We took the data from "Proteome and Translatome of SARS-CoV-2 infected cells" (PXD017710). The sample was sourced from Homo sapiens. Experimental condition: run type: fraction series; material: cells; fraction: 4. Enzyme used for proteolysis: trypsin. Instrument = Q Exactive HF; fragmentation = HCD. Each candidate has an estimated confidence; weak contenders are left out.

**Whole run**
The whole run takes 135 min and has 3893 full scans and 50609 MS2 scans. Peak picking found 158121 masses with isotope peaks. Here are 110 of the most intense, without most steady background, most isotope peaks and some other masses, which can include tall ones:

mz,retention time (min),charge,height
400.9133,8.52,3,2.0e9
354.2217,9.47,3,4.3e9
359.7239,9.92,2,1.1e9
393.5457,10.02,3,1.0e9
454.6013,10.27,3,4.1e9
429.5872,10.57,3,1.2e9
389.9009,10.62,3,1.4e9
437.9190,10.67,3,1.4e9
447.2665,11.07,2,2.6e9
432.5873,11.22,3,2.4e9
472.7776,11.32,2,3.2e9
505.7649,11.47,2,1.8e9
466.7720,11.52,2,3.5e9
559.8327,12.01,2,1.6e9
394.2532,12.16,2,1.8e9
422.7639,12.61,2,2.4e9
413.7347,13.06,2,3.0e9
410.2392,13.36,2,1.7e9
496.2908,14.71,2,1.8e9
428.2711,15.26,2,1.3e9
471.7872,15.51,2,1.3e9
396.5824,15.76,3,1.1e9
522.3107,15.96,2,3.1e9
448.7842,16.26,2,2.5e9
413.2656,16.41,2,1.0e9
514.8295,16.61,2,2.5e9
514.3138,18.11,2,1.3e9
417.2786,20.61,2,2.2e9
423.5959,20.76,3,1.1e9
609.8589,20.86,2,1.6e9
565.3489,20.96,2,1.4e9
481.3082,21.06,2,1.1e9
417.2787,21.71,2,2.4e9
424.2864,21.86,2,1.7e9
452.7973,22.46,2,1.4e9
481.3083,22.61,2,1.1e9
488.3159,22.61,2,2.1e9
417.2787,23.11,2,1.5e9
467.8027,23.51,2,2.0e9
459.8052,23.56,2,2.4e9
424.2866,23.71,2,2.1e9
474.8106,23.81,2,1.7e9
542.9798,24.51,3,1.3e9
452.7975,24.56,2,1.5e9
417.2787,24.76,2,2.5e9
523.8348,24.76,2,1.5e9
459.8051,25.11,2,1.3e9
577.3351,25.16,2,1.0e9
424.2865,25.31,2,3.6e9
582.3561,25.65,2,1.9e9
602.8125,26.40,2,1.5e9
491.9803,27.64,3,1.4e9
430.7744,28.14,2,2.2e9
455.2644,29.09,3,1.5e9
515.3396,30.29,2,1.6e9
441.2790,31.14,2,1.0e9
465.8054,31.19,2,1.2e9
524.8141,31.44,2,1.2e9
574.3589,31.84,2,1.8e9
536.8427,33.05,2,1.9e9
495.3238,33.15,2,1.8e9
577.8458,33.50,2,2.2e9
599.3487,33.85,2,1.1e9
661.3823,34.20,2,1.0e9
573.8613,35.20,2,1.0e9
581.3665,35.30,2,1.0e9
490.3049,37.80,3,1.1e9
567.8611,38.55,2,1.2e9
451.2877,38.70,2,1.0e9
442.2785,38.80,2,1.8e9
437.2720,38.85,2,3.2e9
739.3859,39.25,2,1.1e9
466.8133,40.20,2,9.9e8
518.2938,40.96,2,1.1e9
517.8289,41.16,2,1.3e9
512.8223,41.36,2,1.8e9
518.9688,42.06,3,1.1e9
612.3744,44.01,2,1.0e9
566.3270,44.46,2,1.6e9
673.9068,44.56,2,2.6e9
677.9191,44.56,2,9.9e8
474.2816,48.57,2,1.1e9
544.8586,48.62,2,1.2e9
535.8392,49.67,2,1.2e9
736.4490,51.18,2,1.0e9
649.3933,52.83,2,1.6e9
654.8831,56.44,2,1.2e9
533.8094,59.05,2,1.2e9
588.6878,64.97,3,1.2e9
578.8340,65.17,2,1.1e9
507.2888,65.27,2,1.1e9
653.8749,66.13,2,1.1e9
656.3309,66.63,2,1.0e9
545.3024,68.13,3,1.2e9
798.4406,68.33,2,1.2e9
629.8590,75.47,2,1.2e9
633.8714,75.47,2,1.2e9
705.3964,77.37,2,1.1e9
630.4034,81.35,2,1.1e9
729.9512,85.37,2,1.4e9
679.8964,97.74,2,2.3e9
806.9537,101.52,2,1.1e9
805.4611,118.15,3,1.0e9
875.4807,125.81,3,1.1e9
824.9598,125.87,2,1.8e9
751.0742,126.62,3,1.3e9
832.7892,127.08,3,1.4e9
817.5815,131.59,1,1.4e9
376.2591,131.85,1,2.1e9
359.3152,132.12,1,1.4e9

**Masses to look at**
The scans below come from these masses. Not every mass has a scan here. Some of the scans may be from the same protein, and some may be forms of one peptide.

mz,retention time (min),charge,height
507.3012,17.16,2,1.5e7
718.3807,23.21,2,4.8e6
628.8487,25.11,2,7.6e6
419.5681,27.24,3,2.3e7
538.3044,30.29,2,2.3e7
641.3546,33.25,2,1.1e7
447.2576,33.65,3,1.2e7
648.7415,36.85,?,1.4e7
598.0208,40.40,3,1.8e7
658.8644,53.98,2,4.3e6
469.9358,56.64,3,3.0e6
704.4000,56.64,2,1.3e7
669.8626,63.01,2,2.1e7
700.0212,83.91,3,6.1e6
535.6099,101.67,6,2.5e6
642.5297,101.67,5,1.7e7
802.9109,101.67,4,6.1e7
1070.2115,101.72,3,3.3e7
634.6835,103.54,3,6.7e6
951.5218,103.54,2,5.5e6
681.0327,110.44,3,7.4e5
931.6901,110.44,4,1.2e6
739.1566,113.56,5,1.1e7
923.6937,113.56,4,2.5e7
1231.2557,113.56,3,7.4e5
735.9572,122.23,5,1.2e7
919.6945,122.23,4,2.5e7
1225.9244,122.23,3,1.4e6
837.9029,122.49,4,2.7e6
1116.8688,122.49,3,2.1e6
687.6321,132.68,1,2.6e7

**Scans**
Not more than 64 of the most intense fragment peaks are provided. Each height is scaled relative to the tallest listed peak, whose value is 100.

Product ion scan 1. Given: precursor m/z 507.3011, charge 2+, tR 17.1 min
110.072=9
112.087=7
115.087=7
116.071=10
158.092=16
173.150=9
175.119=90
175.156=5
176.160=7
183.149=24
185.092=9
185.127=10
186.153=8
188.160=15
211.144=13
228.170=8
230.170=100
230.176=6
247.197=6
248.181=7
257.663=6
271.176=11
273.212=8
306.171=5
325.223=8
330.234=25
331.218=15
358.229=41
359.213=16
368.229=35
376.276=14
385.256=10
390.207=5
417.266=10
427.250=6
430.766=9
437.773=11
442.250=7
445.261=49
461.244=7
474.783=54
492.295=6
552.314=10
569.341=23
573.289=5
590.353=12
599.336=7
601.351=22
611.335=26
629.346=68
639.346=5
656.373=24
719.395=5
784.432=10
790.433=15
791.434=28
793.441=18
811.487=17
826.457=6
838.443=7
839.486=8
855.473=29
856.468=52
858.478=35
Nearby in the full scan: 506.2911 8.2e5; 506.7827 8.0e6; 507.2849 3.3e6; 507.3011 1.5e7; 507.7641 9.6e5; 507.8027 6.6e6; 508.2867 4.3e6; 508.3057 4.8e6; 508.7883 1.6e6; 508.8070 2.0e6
Peak identities:
| m/z | ion |
|---|---|
| 112.087 | imm(R-NH3) |
| 158.092 | y1-NH3 |
| 175.119 | y1 |
| 230.170 | cleaved tag |
| 271.176 | y2-NH3 |
| 330.234 | a1 |
| 358.229 | b1 |
| 368.229 | y3-NH3 |
| 385.256 | y3 |
| 417.266 | a2 |
| 427.250 | b2-H2O |
| 445.261 | b2 |
| 552.314 | y5-NH3 |
| 569.341 | y5 |
| 601.351 | a4 |
| 611.335 | b4-H2O |
| 629.346 | b4 |
| 639.346 | y6-NH3 |
| 656.373 | y6 |
| 811.487 | a6 |
| 839.486 | b6 |
Proposed sequence: (tmt)-QSPSPLR
Estimated confidence: 50%
Close rivals: (tmt)-QSPSPIR (50%)
I/L variants: identical fragment masses.
Protein: PDZ and LIM domain protein 2 (PDLIM2, Q96JY6) (or a close relative)

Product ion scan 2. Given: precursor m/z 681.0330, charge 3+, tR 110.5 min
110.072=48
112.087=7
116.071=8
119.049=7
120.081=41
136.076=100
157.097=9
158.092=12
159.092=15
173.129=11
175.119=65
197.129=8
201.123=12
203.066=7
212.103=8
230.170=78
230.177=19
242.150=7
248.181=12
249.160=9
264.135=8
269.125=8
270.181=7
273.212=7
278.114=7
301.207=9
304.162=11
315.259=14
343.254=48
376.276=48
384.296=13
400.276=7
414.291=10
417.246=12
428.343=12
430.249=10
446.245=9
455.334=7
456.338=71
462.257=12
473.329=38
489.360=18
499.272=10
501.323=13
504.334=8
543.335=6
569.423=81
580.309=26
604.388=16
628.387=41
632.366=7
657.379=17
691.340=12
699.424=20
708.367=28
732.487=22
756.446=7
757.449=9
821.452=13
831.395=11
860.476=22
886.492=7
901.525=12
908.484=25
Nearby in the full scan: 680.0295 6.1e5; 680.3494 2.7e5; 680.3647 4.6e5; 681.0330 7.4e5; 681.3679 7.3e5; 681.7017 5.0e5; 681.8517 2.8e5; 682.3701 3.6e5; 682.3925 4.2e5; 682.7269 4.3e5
Peak identities:
| m/z | ion |
|---|---|
| 112.087 | imm(R-NH3) |
| 136.076 | imm(Y) |
| 158.092 | y1-NH3 |
| 173.129 | internal SL-CO |
| 175.119 | y1 |
| 201.123 | internal SL |
| 203.066 | internal DS |
| 230.170 | cleaved tag |
| 242.150 | internal LQ |
| 278.114 | internal YN |
| 304.162 | y2 |
| 315.259 | a1 |
| 343.254 | b1 |
| 417.246 | y3 |
| 428.343 | a2 |
| 456.338 | b2 |
| 569.423 | b3 |
| 580.309 | y4 |
| 691.340 | y5-NH3 |
| 708.367 | y5 |
| 732.487 | b4 |
| 821.452 | y6 |
| 908.484 | y7 |
Proposed sequence: (tmt)-LILYNDGDSLQYIER
Estimated confidence: 99%
Close rivals: none
Protein: Serine/threonine-protein kinase PLK1 (PLK1, P53350)

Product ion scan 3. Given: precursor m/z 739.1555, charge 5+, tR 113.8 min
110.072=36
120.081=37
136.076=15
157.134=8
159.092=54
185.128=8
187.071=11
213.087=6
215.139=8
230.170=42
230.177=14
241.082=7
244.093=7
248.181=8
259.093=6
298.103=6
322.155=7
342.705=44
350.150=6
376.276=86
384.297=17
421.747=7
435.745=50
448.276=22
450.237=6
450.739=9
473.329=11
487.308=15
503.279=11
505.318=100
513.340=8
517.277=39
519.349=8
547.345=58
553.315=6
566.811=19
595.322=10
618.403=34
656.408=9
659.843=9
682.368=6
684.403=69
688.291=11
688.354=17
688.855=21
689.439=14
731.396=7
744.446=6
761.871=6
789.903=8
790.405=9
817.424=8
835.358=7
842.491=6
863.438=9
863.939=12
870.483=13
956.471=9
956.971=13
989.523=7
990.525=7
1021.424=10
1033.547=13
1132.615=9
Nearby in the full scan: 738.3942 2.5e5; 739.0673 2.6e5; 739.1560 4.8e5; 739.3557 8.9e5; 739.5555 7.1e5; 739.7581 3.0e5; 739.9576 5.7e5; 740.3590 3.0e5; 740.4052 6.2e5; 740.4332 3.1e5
Peak identities:
| m/z | ion |
|---|---|
| 110.072 | imm(H) |
| 120.081 | imm(F) |
| 136.076 | imm(Y) |
| 157.134 | internal AL-CO |
| 159.092 | imm(W) |
| 185.128 | internal AL |
| 187.071 | internal GE |
| 230.170 | cleaved tag |
| 241.082 | internal EE-H2O |
| 244.093 | internal GEG |
| 259.093 | internal EE |
| 322.155 | internal WY-CO |
| 342.705 | b4(2+) |
| 350.150 | internal WY |
| 376.276 | y1 |
| 435.745 | b5(2+) |
| 448.276 | b2 |
| 487.308 | y2-H2O |
| 505.318 | y2 |
| 517.277 | b6(2+) |
| 519.349 | a3 |
| 547.345 | b3 |
| 566.811 | b7(2+) |
| 595.322 | b8(2+) |
| 618.403 | y3 |
| 656.408 | a4 |
| 659.843 | b9(2+) |
| 684.403 | b4 |
| 688.354 | b10(2+) |
| 688.855 | b10(2+) isotope |
| 689.439 | y4 |
| 761.871 | b11(2+) |
| 789.903 | y12(2+) |
| 790.405 | y12(2+) isotope |
| 842.491 | a5 |
| 863.438 | y13(2+) |
| 863.939 | y13(2+) isotope |
| 870.483 | b5 |
| 956.471 | y15(2+) |
| 956.971 | y15(2+) isotope |
| 989.523 | y7-NH3 |
| 990.525 | y7-NH3 isotope |
| 1033.547 | b6 |
| 1132.615 | b7 |
Proposed sequence: (tmt)-AFVHWYVGEGM(ox)EEGEFSEAREDMAALEK(tmt)
Estimated confidence: 99%
Close rivals: none
Protein: Tubulin alpha-1A chain (TUBA1A, Q71U36) (or a close relative)

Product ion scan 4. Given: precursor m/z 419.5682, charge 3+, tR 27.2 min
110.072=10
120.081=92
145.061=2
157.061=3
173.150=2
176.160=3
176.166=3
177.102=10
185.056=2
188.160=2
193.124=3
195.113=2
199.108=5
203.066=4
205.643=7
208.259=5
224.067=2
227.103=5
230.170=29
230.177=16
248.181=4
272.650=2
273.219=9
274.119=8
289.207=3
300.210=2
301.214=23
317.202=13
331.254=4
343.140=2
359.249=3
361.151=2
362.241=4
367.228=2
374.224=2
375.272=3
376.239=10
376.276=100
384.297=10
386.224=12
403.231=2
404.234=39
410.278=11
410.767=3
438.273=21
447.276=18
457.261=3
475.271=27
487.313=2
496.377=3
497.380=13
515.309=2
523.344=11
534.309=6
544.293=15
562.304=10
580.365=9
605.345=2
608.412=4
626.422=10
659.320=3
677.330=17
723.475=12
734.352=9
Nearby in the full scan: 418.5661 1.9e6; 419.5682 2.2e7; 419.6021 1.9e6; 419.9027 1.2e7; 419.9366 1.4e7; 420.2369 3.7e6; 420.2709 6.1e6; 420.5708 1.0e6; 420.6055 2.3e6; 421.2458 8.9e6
Peak identities:
| m/z | ion |
|---|---|
| 120.081 | imm(F) |
| 185.056 | internal SD-H2O |
| 203.066 | internal SD |
| 230.170 | cleaved tag |
| 289.207 | a1 |
| 317.202 | b1 |
| 359.249 | y1-NH3 |
| 376.239 | a2 |
| 376.276 | y1 |
| 386.224 | b2-H2O |
| 404.234 | b2 |
| 447.276 | a3 |
| 457.261 | b3-H2O |
| 475.271 | b3 |
| 523.344 | y2 |
| 534.309 | a4 |
| 544.293 | b4-H2O |
| 562.304 | b4 |
| 580.365 | y3 |
| 659.320 | b5-H2O |
| 677.330 | b5 |
| 734.352 | b6 |
Proposed sequence: (tmt)-SSASDGFK(tmt)
Estimated confidence: 99%
Close rivals: none
Protein: Sterol carrier protein 2 (SCP2, P22307)

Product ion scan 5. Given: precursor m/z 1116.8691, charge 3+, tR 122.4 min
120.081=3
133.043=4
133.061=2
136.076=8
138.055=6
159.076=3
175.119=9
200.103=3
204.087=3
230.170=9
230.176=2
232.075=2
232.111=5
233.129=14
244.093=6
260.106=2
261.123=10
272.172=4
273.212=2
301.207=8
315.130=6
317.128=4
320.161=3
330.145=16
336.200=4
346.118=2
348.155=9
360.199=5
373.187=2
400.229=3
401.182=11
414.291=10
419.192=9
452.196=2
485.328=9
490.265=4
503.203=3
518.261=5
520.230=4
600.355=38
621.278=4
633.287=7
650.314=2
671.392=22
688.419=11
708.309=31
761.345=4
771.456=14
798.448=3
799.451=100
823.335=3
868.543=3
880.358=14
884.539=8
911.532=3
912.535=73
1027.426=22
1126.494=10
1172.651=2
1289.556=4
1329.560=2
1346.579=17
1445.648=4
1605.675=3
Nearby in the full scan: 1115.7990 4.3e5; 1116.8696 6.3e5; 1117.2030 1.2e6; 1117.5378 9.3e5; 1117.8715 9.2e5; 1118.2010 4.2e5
Peak identities:
| m/z | ion |
|---|---|
| 120.081 | imm(F) |
| 133.043 | imm(C(cam)) |
| 136.076 | imm(Y) |
| 159.076 | internal SA |
| 175.119 | y1 |
| 200.103 | internal AQ |
| 230.170 | cleaved tag |
| 232.075 | internal AC(cam) |
| 232.111 | internal C(cam)V-CO |
| 233.129 | internal PY-CO |
| 244.093 | internal DQ |
| 260.106 | internal C(cam)V |
| 261.123 | internal PY |
| 273.212 | a1 |
| 301.207 | b1 |
| 315.130 | internal DAQ |
| 317.128 | internal C(cam)VG |
| 320.161 | internal VGY |
| 330.145 | internal PYS-H2O |
| 346.118 | internal C(cam)GQ |
| 348.155 | internal PYS |
| 360.199 | y3 |
| 414.291 | b2 |
| 419.192 | internal PYSA |
| 485.328 | b3 |
| 503.203 | y4-NH3 |
| 518.261 | internal PYSAV |
| 520.230 | y4 |
| 600.355 | b4 |
| 621.278 | y5 |
| 633.287 | internal PYSAVD |
| 671.392 | b5 |
| 708.309 | y6 |
| 771.456 | a6 |
| 799.451 | b6 |
| 823.335 | y7 |
| 880.358 | y8 |
| 884.539 | a7 |
| 912.535 | b7 |
| 1027.426 | y9 |
| 1126.494 | y10 |
| 1172.651 | b9 |
| 1289.556 | y11 |
| 1329.560 | y12-NH3 |
| 1346.579 | y12 |
| 1445.648 | y13 |
| 1605.675 | y14 |
Proposed sequence: (tmt)-ALADAQIPYSAVDQAC(cam)VGYVFGDSTC(cam)GQR
Estimated confidence: 99%
Close rivals: none
Protein: Sterol carrier protein 2 (SCP2, P22307)

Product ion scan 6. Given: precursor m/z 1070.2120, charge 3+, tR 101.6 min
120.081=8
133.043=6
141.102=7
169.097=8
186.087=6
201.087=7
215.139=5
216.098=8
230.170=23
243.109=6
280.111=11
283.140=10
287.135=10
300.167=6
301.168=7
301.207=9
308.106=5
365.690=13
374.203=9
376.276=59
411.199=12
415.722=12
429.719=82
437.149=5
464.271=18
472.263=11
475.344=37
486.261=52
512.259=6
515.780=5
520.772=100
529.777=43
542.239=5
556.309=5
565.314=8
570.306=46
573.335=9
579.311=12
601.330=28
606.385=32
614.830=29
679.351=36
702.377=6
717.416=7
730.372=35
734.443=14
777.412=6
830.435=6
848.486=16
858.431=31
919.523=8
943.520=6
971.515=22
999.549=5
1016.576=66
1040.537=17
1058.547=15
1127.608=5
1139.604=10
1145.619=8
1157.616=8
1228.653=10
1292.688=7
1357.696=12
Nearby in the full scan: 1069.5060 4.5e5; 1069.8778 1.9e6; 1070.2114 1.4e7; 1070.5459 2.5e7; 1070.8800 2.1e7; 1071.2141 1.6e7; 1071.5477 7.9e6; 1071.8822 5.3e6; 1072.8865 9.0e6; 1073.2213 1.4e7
Peak identities:
| m/z | ion |
|---|---|
| 120.081 | imm(F) |
| 133.043 | imm(C(cam)) |
| 141.102 | internal PA-CO |
| 169.097 | internal PA |
| 186.087 | internal NA |
| 201.087 | internal AE |
| 215.139 | internal IT |
| 216.098 | internal TN |
| 230.170 | cleaved tag |
| 243.109 | internal NQ |
| 280.111 | internal C(cam)F-CO |
| 283.140 | internal PAN |
| 287.135 | internal TNA |
| 301.168 | b3(2+) |
| 301.207 | b1 |
| 308.106 | internal C(cam)F |
| 365.690 | b4(2+) |
| 376.276 | y1 |
| 411.199 | internal PANQ |
| 429.719 | b5(2+) |
| 437.149 | internal C(cam)FE |
| 464.271 | b2 |
| 475.344 | y2 |
| 486.261 | b6(2+) |
| 520.772 | b7-H2O(2+) |
| 529.777 | b7(2+) |
| 542.239 | internal PANQM |
| 570.306 | b8-H2O(2+) |
| 573.335 | a3 |
| 579.311 | b8(2+) |
| 601.330 | b3 |
| 606.385 | y3 |
| 614.830 | b9(2+) |
| 679.351 | b10(2+) |
| 702.377 | a4 |
| 717.416 | y4-NH3 |
| 730.372 | b4 |
| 734.443 | y4 |
| 777.412 | b12-H2O(2+) |
| 830.435 | a5 |
| 848.486 | y5 |
| 858.431 | b5 |
| 919.523 | y6 |
| 943.520 | a6 |
| 971.515 | b6 |
| 999.549 | y7-NH3 |
| 1016.576 | y7 |
| 1040.537 | b7-H2O |
| 1058.547 | b7 |
| 1127.608 | y8-H2O |
| 1139.604 | b8-H2O |
| 1145.619 | y8 |
| 1157.616 | b8 |
| 1228.653 | b9 |
| 1292.688 | y9 |
| 1357.696 | b10 |
Proposed sequence: (tmt)-AYHEQLSVAEITNAC(cam)FEPANQMVK(tmt)
Estimated confidence: 99%
Close rivals: none
Protein: Tubulin alpha-1A chain (TUBA1A, Q71U36) (or a close relative)

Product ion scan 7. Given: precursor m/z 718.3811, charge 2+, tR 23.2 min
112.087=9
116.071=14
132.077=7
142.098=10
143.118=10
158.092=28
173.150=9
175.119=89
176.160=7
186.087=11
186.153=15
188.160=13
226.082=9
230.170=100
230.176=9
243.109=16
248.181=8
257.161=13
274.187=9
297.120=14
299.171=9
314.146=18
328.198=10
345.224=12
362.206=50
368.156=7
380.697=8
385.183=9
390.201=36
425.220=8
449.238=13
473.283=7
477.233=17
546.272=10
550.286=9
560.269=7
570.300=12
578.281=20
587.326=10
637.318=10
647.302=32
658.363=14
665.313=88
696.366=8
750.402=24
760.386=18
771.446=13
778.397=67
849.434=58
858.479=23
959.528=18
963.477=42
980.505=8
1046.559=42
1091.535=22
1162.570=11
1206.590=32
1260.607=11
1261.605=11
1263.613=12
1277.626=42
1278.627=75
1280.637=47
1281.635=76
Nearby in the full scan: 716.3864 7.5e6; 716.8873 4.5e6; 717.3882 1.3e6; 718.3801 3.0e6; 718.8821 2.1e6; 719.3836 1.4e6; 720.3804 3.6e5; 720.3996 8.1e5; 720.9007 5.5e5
Peak identities:
| m/z | ion |
|---|---|
| 112.087 | imm(R-NH3) |
| 158.092 | y1-NH3 |
| 175.119 | y1 |
| 186.087 | internal AN |
| 230.170 | cleaved tag |
| 243.109 | internal NQ |
| 257.161 | y2-NH3 |
| 274.187 | y2 |
| 299.171 | internal IAN |
| 314.146 | internal ANQ |
| 328.198 | y3-NH3 |
| 345.224 | y3 |
| 362.206 | a1 |
| 385.183 | internal ANQA |
| 390.201 | b1 |
| 449.238 | a2 |
| 473.283 | y4 |
| 477.233 | b2 |
| 550.286 | a3 |
| 560.269 | b3-H2O |
| 570.300 | y5-NH3 |
| 578.281 | b3 |
| 587.326 | y5 |
| 637.318 | a4 |
| 647.302 | b4-H2O |
| 658.363 | y6 |
| 665.313 | b4 |
| 750.402 | a5 |
| 760.386 | b5-H2O |
| 771.446 | y7 |
| 778.397 | b5 |
| 849.434 | b6 |
| 858.479 | y8 |
| 959.528 | y9 |
| 963.477 | b7 |
| 1046.559 | y10 |
| 1091.535 | b8 |
| 1162.570 | b9 |
Proposed sequence: (tmt)-C(cam)STSIANQAVR
Estimated confidence: 99%
Close rivals: none
Protein: PDZ and LIM domain protein 2 (PDLIM2, Q96JY6)

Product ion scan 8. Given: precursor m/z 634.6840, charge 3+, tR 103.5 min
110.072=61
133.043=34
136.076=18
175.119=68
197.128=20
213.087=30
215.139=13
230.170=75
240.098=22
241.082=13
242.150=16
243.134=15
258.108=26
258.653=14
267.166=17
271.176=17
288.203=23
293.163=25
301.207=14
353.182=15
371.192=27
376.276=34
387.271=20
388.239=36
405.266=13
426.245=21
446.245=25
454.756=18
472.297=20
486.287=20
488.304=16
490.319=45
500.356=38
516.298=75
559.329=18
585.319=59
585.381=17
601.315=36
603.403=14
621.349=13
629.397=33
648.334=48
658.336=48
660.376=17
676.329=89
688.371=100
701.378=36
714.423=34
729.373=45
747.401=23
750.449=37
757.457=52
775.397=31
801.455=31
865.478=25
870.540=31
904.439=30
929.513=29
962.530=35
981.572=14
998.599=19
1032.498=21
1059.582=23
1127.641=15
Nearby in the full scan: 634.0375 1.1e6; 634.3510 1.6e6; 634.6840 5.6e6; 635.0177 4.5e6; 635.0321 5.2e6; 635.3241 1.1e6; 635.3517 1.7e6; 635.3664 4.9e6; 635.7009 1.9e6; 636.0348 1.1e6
Peak identities:
| m/z | ion |
|---|---|
| 133.043 | imm(C(cam)) |
| 175.119 | y1 |
| 230.170 | cleaved tag |
| 271.176 | y2-NH3 |
| 288.203 | y2 |
| 353.182 | internal EQI-H2O |
| 371.192 | internal EQI |
| 387.271 | y3 |
| 388.239 | b2 |
| 488.304 | a3 |
| 500.356 | y4 |
| 516.298 | b3 |
| 629.397 | y5 |
| 648.334 | a4 |
| 676.329 | b4 |
| 747.401 | a5 |
| 757.457 | y6 |
| 775.397 | b5 |
| 870.540 | y7 |
| 904.439 | b6 |
| 981.572 | y8-NH3 |
| 998.599 | y8 |
| 1032.498 | b7 |
| 1127.641 | y9 |
Proposed sequence: (tmt)-GTQC(cam)VEQIQELVLR
Estimated confidence: 99%
Close rivals: none
Protein: BRCA2 and CDKN1A-interacting protein (BCCIP, Q9P287)
Likely also present: (tmt)-TDLEIQIEELNK(tmt)/3 at m/z 635.03, with y1 376.276, b2 446.245, y2 490.319, b3 559.329, y3 603.403, b4 688.371, b5 801.455, b6 929.513

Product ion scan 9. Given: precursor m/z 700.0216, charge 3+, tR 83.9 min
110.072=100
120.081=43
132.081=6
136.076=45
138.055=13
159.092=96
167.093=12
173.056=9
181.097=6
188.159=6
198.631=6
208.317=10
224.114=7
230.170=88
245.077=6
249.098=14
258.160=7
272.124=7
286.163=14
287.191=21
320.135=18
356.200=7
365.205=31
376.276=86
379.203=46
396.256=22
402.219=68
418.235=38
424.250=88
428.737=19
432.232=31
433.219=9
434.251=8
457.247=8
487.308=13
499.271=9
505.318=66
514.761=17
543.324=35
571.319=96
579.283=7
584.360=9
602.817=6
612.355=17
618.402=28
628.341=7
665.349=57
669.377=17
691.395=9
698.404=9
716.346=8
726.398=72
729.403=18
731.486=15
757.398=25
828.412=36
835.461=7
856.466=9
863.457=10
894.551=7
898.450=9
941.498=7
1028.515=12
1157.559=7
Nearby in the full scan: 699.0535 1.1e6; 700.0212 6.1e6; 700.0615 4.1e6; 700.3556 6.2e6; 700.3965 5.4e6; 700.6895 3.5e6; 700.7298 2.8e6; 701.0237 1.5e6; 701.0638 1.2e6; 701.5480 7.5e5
Peak identities:
| m/z | ion |
|---|---|
| 110.072 | imm(H) |
| 120.081 | imm(F) |
| 136.076 | imm(Y) |
| 159.092 | imm(W) |
| 173.056 | internal GD |
| 230.170 | cleaved tag |
| 245.077 | internal DE |
| 272.124 | internal VGD |
| 286.163 | b3(2+) |
| 287.191 | b1 |
| 376.276 | y1 |
| 379.203 | b4(2+) |
| 396.256 | a2 |
| 424.250 | b2 |
| 428.737 | b5(2+) |
| 457.247 | b6(2+) |
| 487.308 | y2-H2O |
| 505.318 | y2 |
| 514.761 | b7(2+) |
| 543.324 | a3 |
| 571.319 | b3 |
| 579.283 | b8(2+) |
| 665.349 | y3 |
| 729.403 | a4 |
| 757.398 | b4 |
| 828.412 | y4 |
| 856.466 | b5 |
| 941.498 | y5 |
| 1028.515 | b7 |
| 1157.559 | b8 |
Proposed sequence: (tmt)-GHFWVGDELYC(cam)EK(tmt)
Estimated confidence: 99%
Close rivals: none
Protein: PDZ and LIM domain protein 2 (PDLIM2, Q96JY6)
Likely also present: (tmt)-GDPIGGHINNYLLEK(tmt)/3 at m/z 700.06, with b2 402.219, b3 499.271, b4 612.355, y3 618.402, b5 669.377, b6 726.398, y4 731.486, b7 863.457, y5 894.551

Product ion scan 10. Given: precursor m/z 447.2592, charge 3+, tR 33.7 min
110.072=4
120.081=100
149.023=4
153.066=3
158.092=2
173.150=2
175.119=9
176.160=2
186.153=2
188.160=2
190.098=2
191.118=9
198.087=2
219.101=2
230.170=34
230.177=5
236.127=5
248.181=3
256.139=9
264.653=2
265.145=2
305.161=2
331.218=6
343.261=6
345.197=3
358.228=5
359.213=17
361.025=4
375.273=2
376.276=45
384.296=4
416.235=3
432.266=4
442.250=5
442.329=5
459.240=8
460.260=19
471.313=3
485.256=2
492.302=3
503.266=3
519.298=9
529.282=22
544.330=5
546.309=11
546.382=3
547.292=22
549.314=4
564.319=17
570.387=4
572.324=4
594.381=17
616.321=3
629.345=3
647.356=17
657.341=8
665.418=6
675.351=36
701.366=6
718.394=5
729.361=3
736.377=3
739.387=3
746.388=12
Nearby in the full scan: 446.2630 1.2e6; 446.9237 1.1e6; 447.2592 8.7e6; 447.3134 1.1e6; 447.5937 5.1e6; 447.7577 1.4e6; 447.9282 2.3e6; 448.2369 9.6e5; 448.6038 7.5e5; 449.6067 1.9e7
Peak identities:
| m/z | ion |
|---|---|
| 120.081 | imm(F) |
| 230.170 | cleaved tag |
| 331.218 | a1 |
| 359.213 | b1 |
| 376.276 | y1 |
| 432.266 | a2 |
| 442.250 | b2-H2O |
| 460.260 | b2 |
| 519.298 | a3 |
| 529.282 | b3-H2O |
| 547.292 | b3 |
| 594.381 | y3 |
| 647.356 | a4 |
| 657.341 | b4-H2O |
| 665.418 | y4 |
| 675.351 | b4 |
| 718.394 | a5 |
| 729.361 | b5-NH3 |
| 746.388 | b5 |
Proposed sequence: (tmt)-ETSQAFAK(tmt)
Estimated confidence: 98%
Close rivals: none
Protein: Acyl-CoA:lysophosphatidylglycerol acyltransferase 1 (LPGAT1, Q92604)

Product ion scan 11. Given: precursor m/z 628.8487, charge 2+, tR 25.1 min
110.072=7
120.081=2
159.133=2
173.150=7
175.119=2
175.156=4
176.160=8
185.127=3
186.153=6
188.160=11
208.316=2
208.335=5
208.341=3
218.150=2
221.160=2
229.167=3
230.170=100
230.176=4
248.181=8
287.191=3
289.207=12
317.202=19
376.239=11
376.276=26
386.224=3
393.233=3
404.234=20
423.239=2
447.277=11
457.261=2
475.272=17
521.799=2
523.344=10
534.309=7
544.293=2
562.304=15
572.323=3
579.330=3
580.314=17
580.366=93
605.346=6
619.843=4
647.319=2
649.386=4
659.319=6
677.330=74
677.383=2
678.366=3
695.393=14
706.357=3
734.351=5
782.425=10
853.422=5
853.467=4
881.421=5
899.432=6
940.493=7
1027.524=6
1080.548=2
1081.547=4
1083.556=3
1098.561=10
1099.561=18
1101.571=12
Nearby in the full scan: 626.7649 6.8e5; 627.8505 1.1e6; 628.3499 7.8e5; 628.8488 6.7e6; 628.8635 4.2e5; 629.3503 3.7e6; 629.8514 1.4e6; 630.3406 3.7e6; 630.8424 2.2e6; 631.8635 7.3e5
The same neutral mass as scan 4, in a different charge state, but 2 min earlier. Shared peaks include that scan's b2, b3, b4, b5, b6, y1, y2 and y3.
Peak identities:
| m/z | ion |
|---|---|
| 120.081 | imm(F) |
| 230.170 | cleaved tag |
| 289.207 | a1 |
| 317.202 | b1 |
| 376.239 | a2 |
| 376.276 | y1 |
| 386.224 | b2-H2O |
| 404.234 | b2 |
| 447.277 | a3 |
| 457.261 | b3-H2O |
| 475.272 | b3 |
| 523.344 | y2 |
| 534.309 | a4 |
| 544.293 | b4-H2O |
| 562.304 | b4 |
| 580.366 | y3 |
| 619.843 | precursor-H2O(2+) |
| 659.319 | b5-H2O |
| 677.330 | b5 |
| 677.383 | y4-H2O |
| 678.366 | y4-NH3 |
| 695.393 | y4 |
| 706.357 | a6 |
| 734.351 | b6 |
| 782.425 | y5 |
| 853.422 | a7 |
| 853.467 | y6 |
| 881.421 | b7 |
| 940.493 | y7 |
Proposed sequence: (tmt)-SSASDGFK(tmt)
Estimated confidence: 99%
Close rivals: none
Protein: Sterol carrier protein 2 (SCP2, P22307)

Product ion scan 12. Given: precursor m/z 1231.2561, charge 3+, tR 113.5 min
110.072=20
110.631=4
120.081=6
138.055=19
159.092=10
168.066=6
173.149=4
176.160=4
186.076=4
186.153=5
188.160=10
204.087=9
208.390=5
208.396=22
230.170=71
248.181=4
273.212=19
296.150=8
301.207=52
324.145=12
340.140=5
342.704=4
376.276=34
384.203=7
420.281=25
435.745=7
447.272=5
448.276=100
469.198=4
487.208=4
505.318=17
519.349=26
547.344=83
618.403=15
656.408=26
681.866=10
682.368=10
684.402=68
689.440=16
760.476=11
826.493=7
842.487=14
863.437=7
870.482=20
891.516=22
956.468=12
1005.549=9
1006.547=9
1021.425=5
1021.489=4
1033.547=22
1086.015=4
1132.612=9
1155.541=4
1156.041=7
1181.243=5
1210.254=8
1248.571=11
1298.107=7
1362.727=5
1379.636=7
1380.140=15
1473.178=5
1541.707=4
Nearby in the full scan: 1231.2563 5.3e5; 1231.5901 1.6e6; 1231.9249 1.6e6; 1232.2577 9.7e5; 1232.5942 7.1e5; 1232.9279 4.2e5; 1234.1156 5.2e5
The same neutral mass as scan 3, in a different charge state and at about the same time. Recurring here: scan 3's b6, b7, y1, y2, y3, y4, y13(2+) and y15(2+).
Peak identities:
| m/z | ion |
|---|---|
| 110.072 | imm(H) |
| 120.081 | imm(F) |
| 159.092 | imm(W) |
| 230.170 | cleaved tag |
| 273.212 | a1 |
| 296.150 | internal HW-CO |
| 301.207 | b1 |
| 324.145 | internal HW |
| 342.704 | b4(2+) |
| 376.276 | y1 |
| 384.203 | internal FVH |
| 420.281 | a2 |
| 435.745 | b5(2+) |
| 448.276 | b2 |
| 487.208 | internal HWY |
| 505.318 | y2 |
| 519.349 | a3 |
| 547.344 | b3 |
| 618.403 | y3 |
| 656.408 | a4 |
| 681.866 | y10(2+) |
| 682.368 | y10(2+) isotope |
| 684.402 | b4 |
| 689.440 | y4 |
| 760.476 | y5 |
| 842.487 | a5 |
| 863.437 | y13(2+) |
| 870.482 | b5 |
| 891.516 | y6 |
| 956.468 | y15(2+) |
| 1005.549 | a6 |
| 1006.547 | y7 |
| 1033.547 | b6 |
| 1132.612 | b7 |
| 1362.727 | y10 |
Proposed sequence: (tmt)-AFVHWYVGEGM(ox)EEGEFSEAREDMAALEK(tmt)
Estimated confidence: 99%
Close rivals: none
Protein: Tubulin alpha-1A chain (TUBA1A, Q71U36) (or a close relative)

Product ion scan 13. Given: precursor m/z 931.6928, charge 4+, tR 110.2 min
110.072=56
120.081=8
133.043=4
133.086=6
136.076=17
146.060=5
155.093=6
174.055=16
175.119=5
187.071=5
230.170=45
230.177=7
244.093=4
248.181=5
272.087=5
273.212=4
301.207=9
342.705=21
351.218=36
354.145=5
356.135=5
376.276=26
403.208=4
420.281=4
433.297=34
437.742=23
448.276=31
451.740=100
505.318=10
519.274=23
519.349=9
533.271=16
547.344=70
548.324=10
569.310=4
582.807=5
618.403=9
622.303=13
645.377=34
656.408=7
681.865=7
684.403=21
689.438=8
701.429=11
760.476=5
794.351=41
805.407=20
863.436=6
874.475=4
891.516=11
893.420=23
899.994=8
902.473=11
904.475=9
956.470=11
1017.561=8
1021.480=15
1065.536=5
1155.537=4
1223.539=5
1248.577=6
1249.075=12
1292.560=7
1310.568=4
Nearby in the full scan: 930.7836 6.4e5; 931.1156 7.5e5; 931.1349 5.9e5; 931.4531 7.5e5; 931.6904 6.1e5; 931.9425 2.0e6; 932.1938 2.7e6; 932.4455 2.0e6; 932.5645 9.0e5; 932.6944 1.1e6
Against scan 12, this peptide measures about 32.00 Da heavier. Shared peaks include that scan's y2, y3, y4, y5, y6, y10(2+), y13(2+) and y15(2+). Moved by the same mass, divided by the ion's charge: that scan's b5 to 902.473, b5(2+) to 451.740, b6 to 1065.536.
Peak identities:
| m/z | ion |
|---|---|
| 110.072 | imm(H) |
| 120.081 | imm(F) |
| 136.076 | imm(Y) |
| 187.071 | internal GE |
| 230.170 | cleaved tag |
| 244.093 | internal GEG |
| 273.212 | a1 |
| 301.207 | b1 |
| 342.705 | b4(2+) |
| 356.135 | internal HW(diox) |
| 376.276 | y1 |
| 420.281 | a2 |
| 448.276 | b2 |
| 451.740 | b5(2+) |
| 505.318 | y2 |
| 519.349 | a3 |
| 533.271 | b6(2+) |
| 547.344 | b3 |
| 582.807 | b7(2+) |
| 618.403 | y3 |
| 656.408 | a4 |
| 681.865 | y10(2+) |
| 684.403 | b4 |
| 689.438 | y4 |
| 760.476 | y5 |
| 863.436 | y13(2+) |
| 874.475 | a5 |
| 891.516 | y6 |
| 902.473 | b5 |
| 956.470 | y15(2+) |
| 1065.536 | b6 |
Proposed sequence: (tmt)-AFVHW(diox)YVGEGM(ox)EEGEFSEAREDMAALEK(tmt)
Estimated confidence: 90%
Close rivals: none
Protein: Tubulin alpha-1A chain (TUBA1A, Q71U36) (or a close relative)

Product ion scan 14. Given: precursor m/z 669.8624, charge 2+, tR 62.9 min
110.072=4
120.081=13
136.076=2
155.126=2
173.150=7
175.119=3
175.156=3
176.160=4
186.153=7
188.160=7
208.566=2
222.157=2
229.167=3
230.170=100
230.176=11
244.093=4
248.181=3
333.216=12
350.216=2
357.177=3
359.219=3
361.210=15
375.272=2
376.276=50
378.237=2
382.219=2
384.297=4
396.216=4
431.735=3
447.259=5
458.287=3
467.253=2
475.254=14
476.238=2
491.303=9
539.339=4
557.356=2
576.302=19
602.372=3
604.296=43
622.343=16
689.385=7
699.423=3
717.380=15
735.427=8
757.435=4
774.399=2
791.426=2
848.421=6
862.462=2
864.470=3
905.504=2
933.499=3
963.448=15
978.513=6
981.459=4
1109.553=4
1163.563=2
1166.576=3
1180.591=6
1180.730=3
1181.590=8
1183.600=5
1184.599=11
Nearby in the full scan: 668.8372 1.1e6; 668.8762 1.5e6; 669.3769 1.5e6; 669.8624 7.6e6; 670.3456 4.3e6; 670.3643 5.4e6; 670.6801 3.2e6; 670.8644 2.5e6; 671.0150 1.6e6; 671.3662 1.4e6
Peak identities:
| m/z | ion |
|---|---|
| 230.170 | cleaved tag |
| 244.093 | internal NE |
| 333.216 | a1 |
| 357.177 | internal NEI |
| 361.210 | b1 |
| 376.276 | y1 |
| 447.259 | a2 |
| 475.254 | b2 |
| 491.303 | y2 |
| 576.302 | a3 |
| 604.296 | b3 |
| 622.343 | y3 |
| 689.385 | a4 |
| 717.380 | b4 |
| 735.427 | y4 |
| 848.421 | b5 |
| 864.470 | y5 |
| 963.448 | b6 |
| 978.513 | y6 |
Proposed sequence: (tmt)-MNEIMDK(tmt)
Estimated confidence: 99%
Close rivals: none
Protein: BRCA2 and CDKN1A-interacting protein (BCCIP, Q9P287)

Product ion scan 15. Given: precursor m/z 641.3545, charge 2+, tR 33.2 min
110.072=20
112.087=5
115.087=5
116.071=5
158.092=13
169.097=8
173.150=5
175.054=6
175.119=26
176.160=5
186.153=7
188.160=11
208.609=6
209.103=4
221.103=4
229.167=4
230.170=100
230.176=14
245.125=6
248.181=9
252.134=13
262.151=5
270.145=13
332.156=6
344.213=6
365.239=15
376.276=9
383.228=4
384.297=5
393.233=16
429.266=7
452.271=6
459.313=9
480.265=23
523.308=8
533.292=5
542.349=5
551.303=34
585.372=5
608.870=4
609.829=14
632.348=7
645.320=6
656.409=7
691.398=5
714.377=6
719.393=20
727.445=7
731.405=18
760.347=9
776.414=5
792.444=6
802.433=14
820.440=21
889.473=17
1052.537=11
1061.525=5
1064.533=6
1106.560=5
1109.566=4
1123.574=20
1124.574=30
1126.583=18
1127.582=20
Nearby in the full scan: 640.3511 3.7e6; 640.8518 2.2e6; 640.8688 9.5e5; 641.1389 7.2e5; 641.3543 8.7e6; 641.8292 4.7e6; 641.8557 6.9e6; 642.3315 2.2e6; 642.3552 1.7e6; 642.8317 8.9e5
Peak identities:
| m/z | ion |
|---|---|
| 112.087 | imm(R-NH3) |
| 158.092 | y1-NH3 |
| 175.119 | y1 |
| 230.170 | cleaved tag |
| 245.125 | y2-NH3 |
| 252.134 | internal PAT-H2O |
| 262.151 | y2 |
| 270.145 | internal PAT |
| 332.156 | y3-NH3 |
| 365.239 | a1 |
| 383.228 | internal PATL |
| 393.233 | b1 |
| 452.271 | a2 |
| 480.265 | b2 |
| 523.308 | a3 |
| 533.292 | b3-H2O |
| 551.303 | b3 |
| 632.348 | precursor-H2O(2+) |
| 691.398 | a5 |
| 714.377 | y7-NH3 |
| 719.393 | b5 |
| 731.405 | y7 |
| 792.444 | a6 |
| 820.440 | b6 |
| 889.473 | y9 |
Proposed sequence: (tmt)-YSAPATLSSR
Estimated confidence: 99%
Close rivals: none
Protein: PDZ and LIM domain protein 2 (PDLIM2, Q96JY6)

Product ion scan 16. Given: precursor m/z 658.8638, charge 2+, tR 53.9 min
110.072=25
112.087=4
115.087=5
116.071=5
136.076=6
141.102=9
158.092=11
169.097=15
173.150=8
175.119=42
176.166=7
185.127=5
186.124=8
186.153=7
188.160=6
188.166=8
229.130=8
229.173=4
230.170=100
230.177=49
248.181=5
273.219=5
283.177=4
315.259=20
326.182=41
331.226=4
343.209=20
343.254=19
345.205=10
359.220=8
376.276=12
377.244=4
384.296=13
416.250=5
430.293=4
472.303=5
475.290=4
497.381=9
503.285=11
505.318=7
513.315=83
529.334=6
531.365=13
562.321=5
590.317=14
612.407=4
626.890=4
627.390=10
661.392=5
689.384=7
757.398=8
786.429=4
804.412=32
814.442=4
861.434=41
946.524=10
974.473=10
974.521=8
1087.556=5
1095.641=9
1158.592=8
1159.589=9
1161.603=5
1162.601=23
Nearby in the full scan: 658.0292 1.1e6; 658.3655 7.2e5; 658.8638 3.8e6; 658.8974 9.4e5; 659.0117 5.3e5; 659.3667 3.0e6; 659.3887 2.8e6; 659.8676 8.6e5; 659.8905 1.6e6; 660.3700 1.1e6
Peak identities:
| m/z | ion |
|---|---|
| 112.087 | imm(R-NH3) |
| 141.102 | internal PA-CO |
| 158.092 | y1-NH3 |
| 169.097 | internal PA |
| 175.119 | y1 |
| 229.130 | y2-NH3 |
| 230.170 | cleaved tag |
| 315.259 | a1 |
| 326.182 | y3-NH3 |
| 343.209 | y3 |
| 343.254 | b1 |
| 475.290 | a2 |
| 503.285 | b2 |
| 513.315 | y5 |
| 562.321 | a3 |
| 590.317 | b3 |
| 661.392 | a4 |
| 689.384 | b4 |
| 804.412 | b5 |
| 814.442 | y8 |
| 861.434 | b6 |
| 946.524 | a7 |
| 974.473 | y9 |
| 974.521 | b7 |
Proposed sequence: (tmt)-IC(cam)SVDGIPAR
Estimated confidence: 99%
Close rivals: none
Protein: Ras-related protein R-Ras (RRAS, P10301)

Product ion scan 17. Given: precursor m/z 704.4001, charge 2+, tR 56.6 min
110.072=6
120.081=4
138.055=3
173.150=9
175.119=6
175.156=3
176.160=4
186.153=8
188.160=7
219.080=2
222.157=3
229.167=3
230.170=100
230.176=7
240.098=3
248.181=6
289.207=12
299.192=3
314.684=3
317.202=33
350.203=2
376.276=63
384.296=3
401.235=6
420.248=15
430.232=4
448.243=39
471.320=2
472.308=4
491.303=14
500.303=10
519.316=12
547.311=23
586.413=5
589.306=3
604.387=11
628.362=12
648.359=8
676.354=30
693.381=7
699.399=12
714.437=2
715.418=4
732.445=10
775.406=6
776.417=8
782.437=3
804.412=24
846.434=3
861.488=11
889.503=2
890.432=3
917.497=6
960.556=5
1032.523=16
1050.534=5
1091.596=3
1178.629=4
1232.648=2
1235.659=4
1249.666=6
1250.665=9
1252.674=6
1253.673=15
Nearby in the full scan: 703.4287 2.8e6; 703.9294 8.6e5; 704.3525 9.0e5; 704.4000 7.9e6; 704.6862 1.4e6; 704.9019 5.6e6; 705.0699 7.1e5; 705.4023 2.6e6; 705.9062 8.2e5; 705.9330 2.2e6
Peak identities:
| m/z | ion |
|---|---|
| 230.170 | cleaved tag |
| 289.207 | a1 |
| 317.202 | b1 |
| 376.276 | y1 |
| 420.248 | a2 |
| 430.232 | b2-H2O |
| 448.243 | b2 |
| 491.303 | y2 |
| 519.316 | a3 |
| 547.311 | b3 |
| 604.387 | y3 |
| 648.359 | a4 |
| 676.354 | b4 |
| 714.437 | y4-H2O |
| 715.418 | y4-NH3 |
| 732.445 | y4 |
| 776.417 | a5 |
| 804.412 | b5 |
| 861.488 | y5 |
| 889.503 | a6 |
| 917.497 | b6 |
| 960.556 | y6 |
| 1032.523 | b7 |
| 1091.596 | y7 |
Proposed sequence: (tmt)-SMVEQLDK(tmt)
Estimated confidence: 99%
Close rivals: none
Protein: BRCA2 and CDKN1A-interacting protein (BCCIP, Q9P287)
Likely also present: (tmt)-NGVQAM(ox)VEFDSVQSAQR/3 at m/z 704.35, with y1 175.119, b2 401.235, b3 500.303, y5 589.306, b4 628.362, b5 699.399, y7 775.406, b6 846.434, y8 890.432

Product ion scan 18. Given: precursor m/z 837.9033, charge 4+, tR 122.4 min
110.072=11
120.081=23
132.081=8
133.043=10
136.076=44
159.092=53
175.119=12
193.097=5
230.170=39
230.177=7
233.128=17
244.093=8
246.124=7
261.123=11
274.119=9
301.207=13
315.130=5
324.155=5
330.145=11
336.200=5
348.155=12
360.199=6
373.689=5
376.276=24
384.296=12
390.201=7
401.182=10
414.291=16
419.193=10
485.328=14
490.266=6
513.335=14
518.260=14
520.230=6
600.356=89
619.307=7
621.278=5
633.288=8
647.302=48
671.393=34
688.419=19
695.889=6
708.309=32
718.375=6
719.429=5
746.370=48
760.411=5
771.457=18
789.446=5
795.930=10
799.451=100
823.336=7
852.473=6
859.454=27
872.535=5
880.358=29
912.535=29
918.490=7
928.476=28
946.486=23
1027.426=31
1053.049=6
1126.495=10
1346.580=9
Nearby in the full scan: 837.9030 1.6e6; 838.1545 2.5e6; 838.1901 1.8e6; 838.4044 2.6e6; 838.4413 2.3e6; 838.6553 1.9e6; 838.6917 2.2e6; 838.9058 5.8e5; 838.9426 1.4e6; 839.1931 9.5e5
The same neutral mass as scan 5, in a different charge state and at about the same time. Recurring here: that scan's y4, y5, y6, y7, y8, y9, y10 and y12.
Peak identities:
| m/z | ion |
|---|---|
| 120.081 | imm(F) |
| 133.043 | imm(C(cam)) |
| 136.076 | imm(Y) |
| 175.119 | y1 |
| 230.170 | cleaved tag |
| 233.128 | internal PY-CO |
| 244.093 | internal DQ |
| 261.123 | internal PY |
| 301.207 | b1 |
| 315.130 | internal DAQ |
| 330.145 | internal PYS-H2O |
| 348.155 | internal PYS |
| 360.199 | y3 |
| 414.291 | b2 |
| 419.193 | internal PYSA |
| 485.328 | b3 |
| 518.260 | internal PYSAV |
| 520.230 | y4 |
| 600.356 | b4 |
| 621.278 | y5 |
| 633.288 | internal PYSAVD |
| 671.393 | b5 |
| 708.309 | y6 |
| 771.457 | a6 |
| 799.451 | b6 |
| 823.336 | y7 |
| 880.358 | y8 |
| 912.535 | b7 |
| 1027.426 | y9 |
| 1126.495 | y10 |
| 1346.580 | y12 |
Proposed sequence: (tmt)-ALADAQIPYSAVDQAC(cam)VGYVFGDSTC(cam)GQR
Estimated confidence: 99%
Close rivals: none
Protein: Sterol carrier protein 2 (SCP2, P22307)

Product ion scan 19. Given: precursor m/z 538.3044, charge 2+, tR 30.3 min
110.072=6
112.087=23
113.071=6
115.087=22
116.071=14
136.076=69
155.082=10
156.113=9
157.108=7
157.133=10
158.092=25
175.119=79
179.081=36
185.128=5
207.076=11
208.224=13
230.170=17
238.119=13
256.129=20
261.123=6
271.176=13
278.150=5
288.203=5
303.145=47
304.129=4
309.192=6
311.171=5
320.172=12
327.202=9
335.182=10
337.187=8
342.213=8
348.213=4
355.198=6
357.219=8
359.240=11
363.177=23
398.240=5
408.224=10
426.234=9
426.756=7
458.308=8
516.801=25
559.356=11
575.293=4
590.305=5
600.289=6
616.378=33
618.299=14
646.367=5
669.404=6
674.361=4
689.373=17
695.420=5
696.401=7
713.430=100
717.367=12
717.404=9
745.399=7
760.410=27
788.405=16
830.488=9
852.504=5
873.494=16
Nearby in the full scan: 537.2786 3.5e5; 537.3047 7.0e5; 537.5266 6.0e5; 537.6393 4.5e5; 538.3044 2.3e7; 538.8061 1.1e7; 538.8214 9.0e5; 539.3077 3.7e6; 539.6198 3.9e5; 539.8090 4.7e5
Peak identities: no ion series assigned
Proposed sequence: unknown

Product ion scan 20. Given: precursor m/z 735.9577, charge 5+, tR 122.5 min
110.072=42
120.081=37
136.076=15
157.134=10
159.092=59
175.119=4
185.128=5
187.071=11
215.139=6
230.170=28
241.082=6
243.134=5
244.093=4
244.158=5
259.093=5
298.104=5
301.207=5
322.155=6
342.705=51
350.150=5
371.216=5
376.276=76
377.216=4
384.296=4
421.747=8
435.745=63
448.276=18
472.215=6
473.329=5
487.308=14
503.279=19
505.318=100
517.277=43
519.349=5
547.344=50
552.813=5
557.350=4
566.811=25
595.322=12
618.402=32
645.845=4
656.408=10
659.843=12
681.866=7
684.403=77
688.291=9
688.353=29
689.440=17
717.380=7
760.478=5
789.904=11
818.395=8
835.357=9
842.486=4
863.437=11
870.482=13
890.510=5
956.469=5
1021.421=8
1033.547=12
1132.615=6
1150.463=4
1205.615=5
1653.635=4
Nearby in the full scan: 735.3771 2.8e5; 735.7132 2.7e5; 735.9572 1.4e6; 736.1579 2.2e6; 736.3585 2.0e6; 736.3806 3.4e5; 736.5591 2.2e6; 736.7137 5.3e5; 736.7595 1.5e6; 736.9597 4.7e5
Against scan 3, this peptide measures about 15.99 Da lighter. Shared peaks include that scan's b10(2+), y1, y2, y3, y4, y12(2+), y13(2+) and y15(2+).
Peak identities:
| m/z | ion |
|---|---|
| 110.072 | imm(H) |
| 120.081 | imm(F) |
| 136.076 | imm(Y) |
| 157.134 | internal AL-CO |
| 159.092 | imm(W) |
| 185.128 | internal AL |
| 187.071 | internal GE |
| 215.139 | internal LE-CO |
| 230.170 | cleaved tag |
| 241.082 | internal EE-H2O |
| 243.134 | internal LE |
| 244.093 | internal GEG |
| 244.158 | y2-H2O(2+) |
| 259.093 | internal EE |
| 301.207 | b1 |
| 322.155 | internal WY-CO |
| 342.705 | b4(2+) |
| 350.150 | internal WY |
| 376.276 | y1 |
| 435.745 | b5(2+) |
| 448.276 | b2 |
| 472.215 | internal ARED |
| 487.308 | y2-H2O |
| 505.318 | y2 |
| 517.277 | b6(2+) |
| 519.349 | a3 |
| 547.344 | b3 |
| 566.811 | b7(2+) |
| 595.322 | b8(2+) |
| 618.402 | y3 |
| 656.408 | a4 |
| 659.843 | b9(2+) |
| 681.866 | y10(2+) |
| 684.403 | b4 |
| 688.353 | b10(2+) |
| 689.440 | y4 |
| 760.478 | y5 |
| 789.904 | y12(2+) |
| 818.395 | b12(2+) |
| 842.486 | a5 |
| 863.437 | y13(2+) |
| 870.482 | b5 |
| 956.469 | y15(2+) |
| 1033.547 | b6 |
| 1132.615 | b7 |
Proposed sequence: (tmt)-AFVHWYVGEGMEEGEFSEAREDMAALEK(tmt)
Estimated confidence: 99%
Close rivals: none
Protein: Tubulin alpha-1A chain (TUBA1A, Q71U36) (or a close relative)

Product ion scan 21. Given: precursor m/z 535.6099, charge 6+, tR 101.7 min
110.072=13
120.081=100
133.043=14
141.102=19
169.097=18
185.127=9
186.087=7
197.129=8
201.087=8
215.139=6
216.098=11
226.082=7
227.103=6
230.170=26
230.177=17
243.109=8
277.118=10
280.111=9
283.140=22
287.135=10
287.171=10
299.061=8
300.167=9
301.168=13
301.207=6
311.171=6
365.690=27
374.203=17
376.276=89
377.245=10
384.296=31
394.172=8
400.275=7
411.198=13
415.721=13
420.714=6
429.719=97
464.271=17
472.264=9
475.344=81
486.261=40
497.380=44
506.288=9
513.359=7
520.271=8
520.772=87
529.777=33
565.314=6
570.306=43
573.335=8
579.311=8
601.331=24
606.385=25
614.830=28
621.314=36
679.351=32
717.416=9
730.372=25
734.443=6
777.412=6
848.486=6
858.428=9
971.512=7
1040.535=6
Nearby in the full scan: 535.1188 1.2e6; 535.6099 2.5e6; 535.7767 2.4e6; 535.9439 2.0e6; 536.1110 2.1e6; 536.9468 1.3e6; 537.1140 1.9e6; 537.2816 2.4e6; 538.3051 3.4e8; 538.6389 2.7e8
Same neutral mass as scan 6, in a different charge state and at about the same time. Recurring here: that scan's b8(2+), b9(2+), b10(2+), y1, y2, y3, y4 and y5.
Peak identities:
| m/z | ion |
|---|---|
| 110.072 | imm(H) |
| 120.081 | imm(F) |
| 133.043 | imm(C(cam)) |
| 141.102 | internal PA-CO |
| 169.097 | internal PA |
| 186.087 | internal NA |
| 197.129 | internal IT-H2O |
| 201.087 | internal AE |
| 215.139 | internal IT |
| 216.098 | internal TN |
| 227.103 | internal EP |
| 230.170 | cleaved tag |
| 243.109 | internal NQ |
| 277.118 | internal FE |
| 283.140 | internal PAN |
| 287.135 | internal TNA |
| 301.168 | b3(2+) |
| 301.207 | b1 |
| 365.690 | b4(2+) |
| 376.276 | y1 |
| 411.198 | internal PANQ |
| 420.714 | b5-H2O(2+) |
| 429.719 | b5(2+) |
| 464.271 | b2 |
| 475.344 | y2 |
| 486.261 | b6(2+) |
| 520.772 | b7-H2O(2+) |
| 529.777 | b7(2+) |
| 570.306 | b8-H2O(2+) |
| 573.335 | a3 |
| 579.311 | b8(2+) |
| 601.331 | b3 |
| 606.385 | y3 |
| 614.830 | b9(2+) |
| 679.351 | b10(2+) |
| 717.416 | y4-NH3 |
| 730.372 | b4 |
| 734.443 | y4 |
| 777.412 | b12-H2O(2+) |
| 848.486 | y5 |
| 858.428 | b5 |
| 971.512 | b6 |
| 1040.535 | b7-H2O |
Proposed sequence: (tmt)-AYHEQLSVAEITNAC(cam)FEPANQMVK(tmt)
Estimated confidence: 99%
Close rivals: none
Protein: Tubulin alpha-1A chain (TUBA1A, Q71U36) (or a close relative)

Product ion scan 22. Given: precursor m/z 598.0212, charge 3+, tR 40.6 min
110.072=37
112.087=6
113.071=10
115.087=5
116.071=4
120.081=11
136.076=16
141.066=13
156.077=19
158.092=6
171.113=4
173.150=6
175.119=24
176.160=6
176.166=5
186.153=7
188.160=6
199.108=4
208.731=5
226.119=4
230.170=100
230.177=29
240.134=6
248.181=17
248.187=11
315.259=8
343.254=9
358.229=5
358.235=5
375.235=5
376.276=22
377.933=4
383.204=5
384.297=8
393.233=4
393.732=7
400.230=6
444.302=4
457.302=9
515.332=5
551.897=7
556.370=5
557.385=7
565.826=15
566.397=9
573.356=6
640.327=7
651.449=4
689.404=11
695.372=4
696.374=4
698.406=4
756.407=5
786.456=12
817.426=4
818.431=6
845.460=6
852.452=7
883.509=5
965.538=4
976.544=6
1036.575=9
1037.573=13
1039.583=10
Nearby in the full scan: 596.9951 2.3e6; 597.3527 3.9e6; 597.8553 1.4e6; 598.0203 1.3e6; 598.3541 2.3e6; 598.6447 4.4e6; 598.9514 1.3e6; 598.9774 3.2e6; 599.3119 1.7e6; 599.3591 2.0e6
Peak identities: no ion series assigned
Proposed sequence: unassigned

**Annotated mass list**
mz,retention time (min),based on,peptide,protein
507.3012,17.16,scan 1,(tmt)-QSPSPLR (I or L uncertain),PDLIM2 (or a close relative)
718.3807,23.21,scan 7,(tmt)-C(cam)STSIANQAVR,PDLIM2
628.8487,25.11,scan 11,(tmt)-SSASDGFK(tmt),SCP2
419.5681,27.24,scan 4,(tmt)-SSASDGFK(tmt),SCP2
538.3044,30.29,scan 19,unknown,-
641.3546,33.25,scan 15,(tmt)-YSAPATLSSR,PDLIM2
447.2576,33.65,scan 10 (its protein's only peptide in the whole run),(tmt)-ETSQAFAK(tmt),LPGAT1 (rests on one peptide)
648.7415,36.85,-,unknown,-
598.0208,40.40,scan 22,unknown,-
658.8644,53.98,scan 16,(tmt)-IC(cam)SVDGIPAR,RRAS
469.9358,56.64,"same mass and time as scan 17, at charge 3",(tmt)-SMVEQLDK(tmt),BCCIP
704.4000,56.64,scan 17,(tmt)-SMVEQLDK(tmt),BCCIP
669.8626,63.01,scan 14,(tmt)-MNEIMDK(tmt),BCCIP
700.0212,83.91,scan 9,(tmt)-GHFWVGDELYC(cam)EK(tmt),PDLIM2
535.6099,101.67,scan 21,(tmt)-AYHEQLSVAEITNAC(cam)FEPANQMVK(tmt),TUBA1A (or a close relative)
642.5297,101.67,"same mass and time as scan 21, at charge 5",(tmt)-AYHEQLSVAEITNAC(cam)FEPANQMVK(tmt),TUBA1A (or a close relative)
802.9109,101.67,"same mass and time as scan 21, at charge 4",(tmt)-AYHEQLSVAEITNAC(cam)FEPANQMVK(tmt),TUBA1A (or a close relative)
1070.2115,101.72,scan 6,(tmt)-AYHEQLSVAEITNAC(cam)FEPANQMVK(tmt),TUBA1A (or a close relative)
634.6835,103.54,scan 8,(tmt)-GTQC(cam)VEQIQELVLR,BCCIP
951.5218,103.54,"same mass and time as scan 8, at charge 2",(tmt)-GTQC(cam)VEQIQELVLR,BCCIP
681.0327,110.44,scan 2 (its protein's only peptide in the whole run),(tmt)-LILYNDGDSLQYIER,PLK1 (rests on one peptide)
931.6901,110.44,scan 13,(tmt)-AFVHW(diox)YVGEGM(ox)EEGEFSEAREDMAALEK(tmt),TUBA1A (or a close relative)
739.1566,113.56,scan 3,(tmt)-AFVHWYVGEGM(ox)EEGEFSEAREDMAALEK(tmt),TUBA1A (or a close relative)
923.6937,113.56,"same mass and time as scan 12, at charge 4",(tmt)-AFVHWYVGEGM(ox)EEGEFSEAREDMAALEK(tmt),TUBA1A (or a close relative)
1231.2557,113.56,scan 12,(tmt)-AFVHWYVGEGM(ox)EEGEFSEAREDMAALEK(tmt),TUBA1A (or a close relative)
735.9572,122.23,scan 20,(tmt)-AFVHWYVGEGMEEGEFSEAREDMAALEK(tmt),TUBA1A (or a close relative)
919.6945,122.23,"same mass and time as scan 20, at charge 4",(tmt)-AFVHWYVGEGMEEGEFSEAREDMAALEK(tmt),TUBA1A (or a close relative)
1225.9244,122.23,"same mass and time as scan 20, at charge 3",(tmt)-AFVHWYVGEGMEEGEFSEAREDMAALEK(tmt),TUBA1A (or a close relative)
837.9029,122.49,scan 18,(tmt)-ALADAQIPYSAVDQAC(cam)VGYVFGDSTC(cam)GQR,SCP2
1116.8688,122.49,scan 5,(tmt)-ALADAQIPYSAVDQAC(cam)VGYVFGDSTC(cam)GQR,SCP2
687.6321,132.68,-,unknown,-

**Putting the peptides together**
- Scans 1, 7, 9 and 15: 4 peptides of PDZ and LIM domain protein 2 (PDLIM2, Q96JY6). These scans cover residues 71-77, 289-299, 324-336 and 342-351 of its 352 residues. 1 of the peptides could also come from a close relative.
- Scans 3, 6, 12, 13, 20 and 21: 2 peptides of Tubulin alpha-1A chain (TUBA1A, Q71U36). These scans cover residues 281-304 and 403-430 of its 451 residues. Each could also come from a close relative.
- Scans 4, 5, 11 and 18: 2 peptides of Sterol carrier protein 2 (SCP2, P22307). These scans cover residues 46-74 and 425-432 of its 547 residues.
- Scans 8, 14 and 17: 3 peptides of BRCA2 and CDKN1A-interacting protein (BCCIP, Q9P287). These scans cover residues 138-151, 160-167 and 301-307 of its 314 residues.